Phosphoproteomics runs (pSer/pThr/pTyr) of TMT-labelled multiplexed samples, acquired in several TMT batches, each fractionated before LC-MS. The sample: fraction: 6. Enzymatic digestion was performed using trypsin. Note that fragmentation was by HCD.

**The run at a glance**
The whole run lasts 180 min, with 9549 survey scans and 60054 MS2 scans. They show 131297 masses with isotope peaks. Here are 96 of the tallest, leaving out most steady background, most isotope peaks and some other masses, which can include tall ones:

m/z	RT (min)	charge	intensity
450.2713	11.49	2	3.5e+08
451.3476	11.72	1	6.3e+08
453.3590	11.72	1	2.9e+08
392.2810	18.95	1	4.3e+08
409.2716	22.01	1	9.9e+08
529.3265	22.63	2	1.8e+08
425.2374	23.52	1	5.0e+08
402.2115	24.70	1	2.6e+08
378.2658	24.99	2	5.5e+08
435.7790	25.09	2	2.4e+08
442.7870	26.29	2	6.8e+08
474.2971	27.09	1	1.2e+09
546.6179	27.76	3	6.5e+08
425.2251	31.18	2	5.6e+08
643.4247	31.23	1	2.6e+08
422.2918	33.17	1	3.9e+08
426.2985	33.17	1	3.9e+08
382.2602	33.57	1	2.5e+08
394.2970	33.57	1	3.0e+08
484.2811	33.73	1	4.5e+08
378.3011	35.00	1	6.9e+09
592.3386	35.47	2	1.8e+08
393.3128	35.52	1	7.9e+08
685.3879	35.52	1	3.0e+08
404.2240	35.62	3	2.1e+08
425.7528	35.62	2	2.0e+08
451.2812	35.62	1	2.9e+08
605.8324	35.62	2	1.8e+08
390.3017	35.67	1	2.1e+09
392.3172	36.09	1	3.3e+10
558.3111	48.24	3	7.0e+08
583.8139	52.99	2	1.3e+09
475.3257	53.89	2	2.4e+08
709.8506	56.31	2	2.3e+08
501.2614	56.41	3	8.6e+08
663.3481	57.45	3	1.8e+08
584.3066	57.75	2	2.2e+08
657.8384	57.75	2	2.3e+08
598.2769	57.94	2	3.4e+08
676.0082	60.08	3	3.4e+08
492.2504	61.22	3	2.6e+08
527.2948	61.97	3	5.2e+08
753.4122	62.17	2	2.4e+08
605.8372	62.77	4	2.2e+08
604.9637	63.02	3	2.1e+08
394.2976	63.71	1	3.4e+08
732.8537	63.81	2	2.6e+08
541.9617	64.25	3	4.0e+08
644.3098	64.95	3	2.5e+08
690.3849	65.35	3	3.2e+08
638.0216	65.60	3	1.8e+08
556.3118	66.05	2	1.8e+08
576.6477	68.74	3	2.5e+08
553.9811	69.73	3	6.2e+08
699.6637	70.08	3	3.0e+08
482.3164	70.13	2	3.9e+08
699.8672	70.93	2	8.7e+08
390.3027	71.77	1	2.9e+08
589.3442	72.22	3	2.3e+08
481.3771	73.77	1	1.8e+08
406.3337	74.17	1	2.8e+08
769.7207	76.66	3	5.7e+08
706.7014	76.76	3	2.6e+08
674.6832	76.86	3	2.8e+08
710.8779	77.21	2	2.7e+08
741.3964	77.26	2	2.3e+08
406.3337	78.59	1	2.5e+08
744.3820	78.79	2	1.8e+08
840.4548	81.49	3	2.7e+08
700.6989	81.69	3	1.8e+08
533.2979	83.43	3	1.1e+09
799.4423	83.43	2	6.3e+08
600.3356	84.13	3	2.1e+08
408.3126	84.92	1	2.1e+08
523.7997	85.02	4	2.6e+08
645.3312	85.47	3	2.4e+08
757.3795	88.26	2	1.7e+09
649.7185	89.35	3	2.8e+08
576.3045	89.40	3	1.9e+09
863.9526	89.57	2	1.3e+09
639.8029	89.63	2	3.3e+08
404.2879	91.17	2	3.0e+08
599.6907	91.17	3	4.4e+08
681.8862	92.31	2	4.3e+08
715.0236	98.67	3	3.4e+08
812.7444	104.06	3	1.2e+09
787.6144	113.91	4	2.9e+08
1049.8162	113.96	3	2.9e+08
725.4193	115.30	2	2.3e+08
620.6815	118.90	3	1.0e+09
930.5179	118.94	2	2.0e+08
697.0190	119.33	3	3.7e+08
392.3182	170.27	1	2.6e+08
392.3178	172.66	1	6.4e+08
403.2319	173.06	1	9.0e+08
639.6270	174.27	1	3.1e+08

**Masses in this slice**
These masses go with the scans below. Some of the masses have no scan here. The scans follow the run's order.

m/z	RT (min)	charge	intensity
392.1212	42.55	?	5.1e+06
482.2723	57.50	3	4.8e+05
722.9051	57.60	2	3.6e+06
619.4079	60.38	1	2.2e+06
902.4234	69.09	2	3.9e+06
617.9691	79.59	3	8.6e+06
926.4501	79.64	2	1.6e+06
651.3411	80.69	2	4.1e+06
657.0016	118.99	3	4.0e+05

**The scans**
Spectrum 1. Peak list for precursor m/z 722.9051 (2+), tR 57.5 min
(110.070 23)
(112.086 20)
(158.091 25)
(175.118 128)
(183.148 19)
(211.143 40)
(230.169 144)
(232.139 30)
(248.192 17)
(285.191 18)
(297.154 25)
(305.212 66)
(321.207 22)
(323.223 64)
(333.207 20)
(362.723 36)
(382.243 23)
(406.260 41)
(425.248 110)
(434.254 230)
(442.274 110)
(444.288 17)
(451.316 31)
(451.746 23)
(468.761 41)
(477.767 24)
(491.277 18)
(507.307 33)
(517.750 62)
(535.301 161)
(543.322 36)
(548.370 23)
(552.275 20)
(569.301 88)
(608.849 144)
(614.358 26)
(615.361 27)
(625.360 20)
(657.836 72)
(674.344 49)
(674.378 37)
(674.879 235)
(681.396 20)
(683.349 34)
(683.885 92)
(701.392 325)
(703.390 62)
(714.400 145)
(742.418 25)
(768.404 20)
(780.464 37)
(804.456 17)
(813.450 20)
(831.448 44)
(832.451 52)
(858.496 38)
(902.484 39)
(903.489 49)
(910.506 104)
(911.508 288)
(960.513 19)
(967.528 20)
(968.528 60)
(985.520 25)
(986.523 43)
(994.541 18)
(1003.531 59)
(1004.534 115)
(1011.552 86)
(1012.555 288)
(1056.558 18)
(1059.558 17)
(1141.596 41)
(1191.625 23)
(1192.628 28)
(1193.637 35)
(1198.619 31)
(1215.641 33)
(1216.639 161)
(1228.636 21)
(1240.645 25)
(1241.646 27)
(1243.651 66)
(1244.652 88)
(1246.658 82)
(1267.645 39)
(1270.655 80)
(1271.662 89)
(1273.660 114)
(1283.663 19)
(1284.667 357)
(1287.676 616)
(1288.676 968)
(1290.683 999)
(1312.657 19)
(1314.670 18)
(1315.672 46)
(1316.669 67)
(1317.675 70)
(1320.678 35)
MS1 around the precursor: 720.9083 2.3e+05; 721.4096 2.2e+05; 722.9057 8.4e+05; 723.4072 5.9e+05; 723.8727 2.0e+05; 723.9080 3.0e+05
Putative peptide: [+304.2071]-ETPAQATPLGR - 0.99
Peak identities: 112.09 R-NH3 immonium; 158.09 y1-NH3; 175.12 y1; 232.14 y2; 305.21 tag ion; 406.26 a1; 425.25 y4-NH3; 434.25 b1; 442.27 y4; 507.31 a2; 535.30 b2; 543.32 y5; 614.36 y6; 703.39 b4; 742.42 y7; 813.45 y8; 831.45 b5; 902.48 b6; 910.51 y9; 985.52 b7-H2O; 1003.53 b7; 1011.55 y10

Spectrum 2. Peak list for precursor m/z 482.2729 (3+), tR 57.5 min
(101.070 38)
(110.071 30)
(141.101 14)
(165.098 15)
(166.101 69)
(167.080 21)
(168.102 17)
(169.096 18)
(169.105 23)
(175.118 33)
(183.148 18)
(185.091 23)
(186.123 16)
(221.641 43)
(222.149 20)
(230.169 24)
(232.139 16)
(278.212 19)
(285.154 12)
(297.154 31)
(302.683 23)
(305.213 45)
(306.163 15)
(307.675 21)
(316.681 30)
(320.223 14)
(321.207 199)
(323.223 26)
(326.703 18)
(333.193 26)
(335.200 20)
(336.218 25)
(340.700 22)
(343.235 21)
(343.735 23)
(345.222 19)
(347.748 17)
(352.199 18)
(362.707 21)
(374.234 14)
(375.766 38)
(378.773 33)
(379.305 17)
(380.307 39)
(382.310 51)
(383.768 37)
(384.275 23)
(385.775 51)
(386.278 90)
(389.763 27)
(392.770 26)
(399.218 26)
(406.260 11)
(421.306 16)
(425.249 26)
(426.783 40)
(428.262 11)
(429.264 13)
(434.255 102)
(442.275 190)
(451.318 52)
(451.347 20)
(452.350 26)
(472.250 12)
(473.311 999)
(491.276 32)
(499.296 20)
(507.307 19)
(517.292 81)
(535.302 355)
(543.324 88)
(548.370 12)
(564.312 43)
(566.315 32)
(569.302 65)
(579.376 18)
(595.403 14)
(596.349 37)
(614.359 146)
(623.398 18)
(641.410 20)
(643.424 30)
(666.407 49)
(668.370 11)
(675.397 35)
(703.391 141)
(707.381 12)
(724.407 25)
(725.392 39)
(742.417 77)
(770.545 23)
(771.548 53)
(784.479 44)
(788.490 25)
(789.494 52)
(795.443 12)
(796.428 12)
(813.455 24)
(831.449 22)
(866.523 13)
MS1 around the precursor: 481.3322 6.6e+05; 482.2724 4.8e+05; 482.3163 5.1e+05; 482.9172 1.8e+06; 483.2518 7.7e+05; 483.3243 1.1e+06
The same neutral mass as scan 1, at another charge and at about the same time. The peaks in common include scan 1's b5, y1, y2, y4, y5, y6, y7 and y8.
Putative peptide: [+304.2071]-ETPAQATPLGR - 0.99
Peak identities: 101.07 Q immonium; 175.12 y1; 221.64 y4^2; 232.14 y2; 297.15 internal-PAQ; 305.21 tag ion; 345.22 y3; 362.71 y7-H2O^2; 406.26 a1; 425.25 y4-NH3; 434.26 b1; 442.28 y4; 507.31 a2; 517.29 b2-H2O; 535.30 b2; 543.32 y5; 596.35 y6-H2O; 614.36 y6; 675.40 a4; 703.39 b4; 724.41 y7-H2O; 725.39 y7-NH3; 742.42 y7; 795.44 y8-H2O; 796.43 y8-NH3; 813.46 y8; 831.45 b5

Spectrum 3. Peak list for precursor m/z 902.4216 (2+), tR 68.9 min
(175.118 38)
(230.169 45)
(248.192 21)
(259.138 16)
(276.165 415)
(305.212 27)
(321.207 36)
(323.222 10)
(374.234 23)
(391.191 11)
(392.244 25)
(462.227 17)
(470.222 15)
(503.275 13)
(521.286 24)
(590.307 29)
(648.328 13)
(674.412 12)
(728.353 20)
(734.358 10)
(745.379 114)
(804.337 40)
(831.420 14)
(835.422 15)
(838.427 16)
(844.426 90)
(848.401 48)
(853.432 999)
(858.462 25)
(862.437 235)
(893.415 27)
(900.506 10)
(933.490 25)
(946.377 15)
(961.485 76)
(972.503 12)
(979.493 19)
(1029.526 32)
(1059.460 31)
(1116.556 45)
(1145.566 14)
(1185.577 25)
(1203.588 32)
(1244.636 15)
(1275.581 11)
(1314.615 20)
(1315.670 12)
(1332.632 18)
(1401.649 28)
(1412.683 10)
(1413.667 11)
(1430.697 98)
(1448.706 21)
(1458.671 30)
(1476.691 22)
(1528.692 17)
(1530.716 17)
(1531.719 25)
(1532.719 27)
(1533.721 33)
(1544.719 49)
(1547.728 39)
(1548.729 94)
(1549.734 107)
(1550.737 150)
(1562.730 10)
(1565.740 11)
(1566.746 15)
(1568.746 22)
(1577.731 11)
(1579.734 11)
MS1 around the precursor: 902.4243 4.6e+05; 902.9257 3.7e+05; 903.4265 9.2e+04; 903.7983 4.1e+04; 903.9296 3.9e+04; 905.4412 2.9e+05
Putative peptide: [+304.2071]-SES[+79.9663]SGNLPSVADTR - 0.55; or [+304.2071]-S[+79.9663]ESSGNLPSVADTR - 0.40
Peak identities (top candidate): 175.12 y1; 259.14 y2-NH3; 276.17 y2; 305.21 tag ion; 391.19 y3; 392.24 b1; 462.23 y4; 470.22 internal-PSVAD; 503.28 b2-H2O; 521.29 b2; 590.31 b3-H3PO4; 648.33 y6; 728.35 y7-NH3; 734.36 b5-H3PO4; 745.38 y7; 848.40 b6-H3PO4; 853.43 precursor-H3PO4^2; 858.46 y8; 893.42 precursor-H2O^2; 946.38 b6; 961.49 b7-H3PO4; 972.50 y9; 1029.53 y10; 1059.46 b7; 1116.56 y11; 1145.57 b9-H3PO4; 1185.58 y12-H3PO4; 1244.64 b10-H3PO4; 1314.62 y13-H3PO4; 1315.67 b11-H3PO4; 1430.70 b12-H3PO4

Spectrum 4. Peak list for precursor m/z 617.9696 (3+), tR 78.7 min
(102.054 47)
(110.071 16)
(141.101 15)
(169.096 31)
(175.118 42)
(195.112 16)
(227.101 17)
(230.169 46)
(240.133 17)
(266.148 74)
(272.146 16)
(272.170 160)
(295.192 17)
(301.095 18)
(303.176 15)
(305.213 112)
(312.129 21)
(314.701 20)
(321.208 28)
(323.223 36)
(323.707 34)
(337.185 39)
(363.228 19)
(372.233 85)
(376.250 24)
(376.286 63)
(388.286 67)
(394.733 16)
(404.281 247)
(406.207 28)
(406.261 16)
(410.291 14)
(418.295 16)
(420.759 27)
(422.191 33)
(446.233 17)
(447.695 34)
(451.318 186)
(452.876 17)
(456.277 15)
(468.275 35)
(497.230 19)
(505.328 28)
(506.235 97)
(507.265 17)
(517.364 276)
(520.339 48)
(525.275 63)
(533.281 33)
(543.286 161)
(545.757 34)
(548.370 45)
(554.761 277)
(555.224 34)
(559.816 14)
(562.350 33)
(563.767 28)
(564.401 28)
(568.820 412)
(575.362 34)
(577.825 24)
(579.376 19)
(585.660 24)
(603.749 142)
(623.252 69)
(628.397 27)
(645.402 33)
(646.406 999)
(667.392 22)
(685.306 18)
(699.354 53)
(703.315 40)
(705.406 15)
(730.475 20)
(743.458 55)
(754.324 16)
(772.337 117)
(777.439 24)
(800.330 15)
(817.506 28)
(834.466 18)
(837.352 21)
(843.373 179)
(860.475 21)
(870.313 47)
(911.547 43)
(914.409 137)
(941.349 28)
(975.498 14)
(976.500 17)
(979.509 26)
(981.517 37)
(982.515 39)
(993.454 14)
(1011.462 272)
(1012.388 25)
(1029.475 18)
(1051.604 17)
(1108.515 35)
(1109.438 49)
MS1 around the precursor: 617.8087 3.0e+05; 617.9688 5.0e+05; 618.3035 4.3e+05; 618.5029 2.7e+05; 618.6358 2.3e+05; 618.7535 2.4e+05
Putative peptide: [+304.2071]-VIEPPAAS[+79.9663]C[+57.0215]PSSPR - 0.95
Peak identities: 102.05 E immonium; 141.10 internal-PA-CO; 169.10 internal-PA; 175.12 y1; 195.11 internal-PP; 227.10 internal-EP; 240.13 internal-PAA; 266.15 internal-PPA; 272.15 y5^2; 272.17 y2; 305.21 tag ion; 337.19 internal-PPAA; 376.29 a1; 404.28 b1; 422.19 y8-H3PO4^2; 446.23 y4; 506.24 y10-H3PO4^2; 517.36 b2; 525.28 y5-H2O; 543.29 y5; 554.76 y11-H3PO4^2; 555.22 y10^2; 603.75 y11^2; 628.40 b3-H2O; 646.41 b3; 685.31 y6-H2O; 703.32 y6; 743.46 b4; 772.34 y7-H3PO4; 843.37 y8-H3PO4; 870.31 y7; 911.55 b6; 914.41 y9-H3PO4; 941.35 y8; 1011.46 y10-H3PO4; 1012.39 y9; 1051.60 b8-H3PO4; 1108.52 y11-H3PO4; 1109.44 y10

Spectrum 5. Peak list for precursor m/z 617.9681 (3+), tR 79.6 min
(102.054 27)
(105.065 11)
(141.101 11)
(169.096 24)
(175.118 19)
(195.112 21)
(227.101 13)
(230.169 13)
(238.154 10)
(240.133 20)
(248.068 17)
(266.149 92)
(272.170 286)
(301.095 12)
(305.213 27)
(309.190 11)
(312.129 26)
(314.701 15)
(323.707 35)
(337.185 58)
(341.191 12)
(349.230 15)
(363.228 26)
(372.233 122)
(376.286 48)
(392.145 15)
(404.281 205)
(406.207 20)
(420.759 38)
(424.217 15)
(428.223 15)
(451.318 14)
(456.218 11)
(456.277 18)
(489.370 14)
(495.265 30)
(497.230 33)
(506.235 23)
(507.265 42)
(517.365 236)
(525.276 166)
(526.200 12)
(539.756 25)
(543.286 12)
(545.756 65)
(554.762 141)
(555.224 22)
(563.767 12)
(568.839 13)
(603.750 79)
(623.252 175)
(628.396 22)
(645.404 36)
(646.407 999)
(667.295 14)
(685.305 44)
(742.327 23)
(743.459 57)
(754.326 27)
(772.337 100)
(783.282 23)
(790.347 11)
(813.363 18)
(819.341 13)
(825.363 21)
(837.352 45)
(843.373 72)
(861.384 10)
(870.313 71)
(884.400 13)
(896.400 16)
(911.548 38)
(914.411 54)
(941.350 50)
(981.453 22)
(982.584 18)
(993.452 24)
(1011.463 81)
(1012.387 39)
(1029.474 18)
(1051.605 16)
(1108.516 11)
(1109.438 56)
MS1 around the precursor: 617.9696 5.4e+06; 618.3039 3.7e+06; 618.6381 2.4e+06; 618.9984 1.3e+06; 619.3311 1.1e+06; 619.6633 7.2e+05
The same precursor as scan 4. A modification may sit on another residue here, which would move the fragments between the two sites. The peaks in common include that scan's y1, y2, y7, y8, y9, y10, y10^2 and y11^2.
Putative peptide: [+304.2071]-VIEPPAASC[+57.0215]PSS[+79.9663]PR - 0.95
Peak identities: 102.05 E immonium; 141.10 internal-PA-CO; 169.10 internal-PA; 175.12 y1; 195.11 internal-PP; 227.10 internal-EP; 240.13 internal-PAA; 248.07 internal-SC[+57.0215]; 266.15 internal-PPA; 272.17 y2; 305.21 tag ion; 312.13 y5^2; 337.19 internal-PPAA; 341.19 y3-H3PO4; 376.29 a1; 392.15 y6^2; 404.28 b1; 424.22 internal-PPAAS; 428.22 y4-H3PO4; 489.37 a2; 506.24 y10-H3PO4^2; 517.37 b2; 525.28 y5-H3PO4; 526.20 y4; 554.76 y11-H3PO4^2; 555.22 y10^2; 603.75 y11^2; 623.25 y5; 628.40 b3-H2O; 646.41 b3; 685.31 y6-H3PO4; 743.46 b4; 772.34 y7-H3PO4; 783.28 y6; 843.37 y8-H3PO4; 870.31 y7; 911.55 b6; 914.41 y9-H3PO4; 941.35 y8; 982.58 b7; 1011.46 y10-H3PO4; 1012.39 y9; 1051.61 b8-H2O; 1108.52 y11-H3PO4; 1109.44 y10

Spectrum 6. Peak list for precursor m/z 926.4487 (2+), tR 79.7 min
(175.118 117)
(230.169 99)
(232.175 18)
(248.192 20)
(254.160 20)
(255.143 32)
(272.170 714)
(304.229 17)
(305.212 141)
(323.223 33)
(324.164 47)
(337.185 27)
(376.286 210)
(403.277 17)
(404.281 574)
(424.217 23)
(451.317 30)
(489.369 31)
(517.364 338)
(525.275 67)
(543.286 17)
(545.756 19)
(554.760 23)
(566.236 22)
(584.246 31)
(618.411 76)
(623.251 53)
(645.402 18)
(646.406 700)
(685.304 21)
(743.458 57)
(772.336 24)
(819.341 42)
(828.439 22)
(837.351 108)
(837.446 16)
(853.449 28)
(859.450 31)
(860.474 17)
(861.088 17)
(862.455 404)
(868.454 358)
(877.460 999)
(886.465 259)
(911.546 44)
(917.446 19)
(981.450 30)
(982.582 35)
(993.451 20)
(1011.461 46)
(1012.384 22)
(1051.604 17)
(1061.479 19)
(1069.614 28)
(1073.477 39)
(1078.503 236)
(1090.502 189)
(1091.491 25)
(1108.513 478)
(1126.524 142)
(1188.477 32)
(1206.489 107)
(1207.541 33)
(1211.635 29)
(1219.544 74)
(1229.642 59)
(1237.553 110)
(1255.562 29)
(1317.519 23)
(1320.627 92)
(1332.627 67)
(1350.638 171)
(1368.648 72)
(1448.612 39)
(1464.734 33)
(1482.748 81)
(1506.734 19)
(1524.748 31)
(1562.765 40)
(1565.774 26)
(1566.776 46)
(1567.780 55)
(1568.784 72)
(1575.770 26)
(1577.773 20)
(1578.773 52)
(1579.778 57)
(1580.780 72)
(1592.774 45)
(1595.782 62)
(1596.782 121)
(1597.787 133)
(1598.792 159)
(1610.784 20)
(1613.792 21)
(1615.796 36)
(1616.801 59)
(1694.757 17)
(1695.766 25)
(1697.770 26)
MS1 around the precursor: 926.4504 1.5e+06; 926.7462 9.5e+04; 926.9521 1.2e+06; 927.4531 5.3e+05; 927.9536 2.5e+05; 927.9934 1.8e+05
Same neutral mass as scan 5, in a different charge state and at about the same time. Recurring here: scan 5's b3, b4, b6, b7, y1, y2, y5 and y9.
Putative peptide: [+304.2071]-VIEPPAASC[+57.0215]PSS[+79.9663]PR - 0.95
Peak identities: 175.12 y1; 254.16 y2-H2O; 255.14 y2-NH3; 272.17 y2; 305.21 tag ion; 337.19 internal-PPAA; 376.29 a1; 404.28 b1; 424.22 internal-PPAAS; 489.37 a2; 517.36 b2; 525.28 y5-H3PO4; 554.76 y11-H3PO4^2; 584.25 internal-PPAASC[+57.0215]; 618.41 a3; 623.25 y5; 646.41 b3; 685.30 y6-H3PO4; 743.46 b4; 772.34 y7-H3PO4; 877.46 precursor-H3PO4^2; 911.55 b6; 917.45 precursor-H2O^2; 982.58 b7; 1011.46 y10-H3PO4; 1012.38 y9; 1051.60 b8-H2O; 1069.61 b8; 1108.51 y11-H3PO4; 1188.48 y11-H2O; 1206.49 y11; 1211.64 b9-H2O; 1229.64 b9; 1237.55 y12-H3PO4; 1317.52 y12-H2O; 1350.64 y13-H3PO4; 1448.61 y13; 1482.75 b12-H3PO4

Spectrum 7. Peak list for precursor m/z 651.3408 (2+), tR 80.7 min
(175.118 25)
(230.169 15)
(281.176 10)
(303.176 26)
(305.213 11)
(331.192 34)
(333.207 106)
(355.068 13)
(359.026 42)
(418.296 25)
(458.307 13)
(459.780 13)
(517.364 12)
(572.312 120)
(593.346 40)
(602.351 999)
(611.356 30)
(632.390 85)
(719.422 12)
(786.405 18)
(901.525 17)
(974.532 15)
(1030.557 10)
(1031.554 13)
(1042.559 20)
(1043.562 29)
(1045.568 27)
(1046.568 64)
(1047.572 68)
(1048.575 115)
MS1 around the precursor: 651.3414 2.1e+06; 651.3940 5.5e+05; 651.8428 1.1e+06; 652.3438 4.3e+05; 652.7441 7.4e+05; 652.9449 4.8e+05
Putative peptide: [+304.2071]-LVDSLS[+79.9663]QR - 0.95
Peak identities: 175.12 y1; 303.18 y2; 305.21 tag ion; 418.30 b1; 517.36 b2; 572.31 y5-H3PO4; 602.35 precursor-H3PO4^2; 632.39 b3; 719.42 b4; 786.41 y7-H3PO4; 901.53 b6-H3PO4

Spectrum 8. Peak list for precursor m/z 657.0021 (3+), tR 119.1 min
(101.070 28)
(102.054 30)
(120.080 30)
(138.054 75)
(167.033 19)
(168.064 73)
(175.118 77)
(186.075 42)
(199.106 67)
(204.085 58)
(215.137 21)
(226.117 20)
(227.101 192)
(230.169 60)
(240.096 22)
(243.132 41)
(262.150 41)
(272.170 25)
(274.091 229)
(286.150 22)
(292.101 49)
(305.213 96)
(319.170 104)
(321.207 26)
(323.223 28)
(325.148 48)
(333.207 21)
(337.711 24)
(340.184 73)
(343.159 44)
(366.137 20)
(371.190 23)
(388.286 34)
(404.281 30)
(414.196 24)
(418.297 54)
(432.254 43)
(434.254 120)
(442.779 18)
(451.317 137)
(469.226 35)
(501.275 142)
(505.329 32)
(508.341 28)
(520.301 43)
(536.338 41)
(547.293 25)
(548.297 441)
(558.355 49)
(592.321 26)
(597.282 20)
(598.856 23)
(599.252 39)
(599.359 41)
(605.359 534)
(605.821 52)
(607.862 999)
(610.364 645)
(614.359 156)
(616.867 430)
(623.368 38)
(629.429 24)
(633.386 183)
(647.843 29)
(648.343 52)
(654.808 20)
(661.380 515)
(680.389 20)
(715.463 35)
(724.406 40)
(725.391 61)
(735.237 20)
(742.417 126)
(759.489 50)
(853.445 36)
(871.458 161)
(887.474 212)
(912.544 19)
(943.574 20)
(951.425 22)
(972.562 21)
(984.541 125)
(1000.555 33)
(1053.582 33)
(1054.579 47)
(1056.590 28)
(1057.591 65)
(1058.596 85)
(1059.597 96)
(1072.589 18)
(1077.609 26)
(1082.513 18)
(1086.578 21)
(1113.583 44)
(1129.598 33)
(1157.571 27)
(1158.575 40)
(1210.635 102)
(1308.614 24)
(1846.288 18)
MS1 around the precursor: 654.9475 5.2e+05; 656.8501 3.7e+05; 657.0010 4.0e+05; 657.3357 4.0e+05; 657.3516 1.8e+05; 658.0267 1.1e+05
Putative peptide: [+304.2071]-ENIPELEQLS[+79.9663]IGSR - 0.99
Peak identities: 101.07 Q immonium; 102.05 E immonium; 175.12 y1; 262.15 y2; 305.21 tag ion; 319.17 y3; 340.18 internal-IPE; 371.19 internal-LEQ; 432.25 y4; 434.25 b1; 469.23 internal-PELE; 501.28 y5-H3PO4; 520.30 a2; 548.30 b2; 597.28 y10-H2O^2; 599.25 y5; 605.82 y11-H3PO4^2; 614.36 y6-H3PO4; 633.39 a3; 654.81 y11^2; 661.38 b3; 742.42 y7-H3PO4; 871.46 y8-H3PO4; 887.47 b5; 951.43 y8-H2O; 972.56 a6; 984.54 y9-H3PO4; 1000.56 b6; 1082.51 y9; 1113.58 y10-H3PO4; 1129.60 b7; 1210.64 y11-H3PO4; 1308.61 y11

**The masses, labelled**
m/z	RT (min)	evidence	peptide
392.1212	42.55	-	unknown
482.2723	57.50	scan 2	[+304.2071]-ETPAQATPLGR
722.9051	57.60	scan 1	[+304.2071]-ETPAQATPLGR
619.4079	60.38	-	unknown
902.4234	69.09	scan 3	[+304.2071]-SES[+79.9663]SGNLPSVADTR (site uncertain)
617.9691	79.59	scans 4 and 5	[+304.2071]-VIEPPAAS[+79.9663]C[+57.0215]PSSPR
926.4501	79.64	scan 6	[+304.2071]-VIEPPAASC[+57.0215]PSS[+79.9663]PR
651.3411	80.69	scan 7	[+304.2071]-LVDSLS[+79.9663]QR
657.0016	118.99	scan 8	[+304.2071]-ENIPELEQLS[+79.9663]IGSR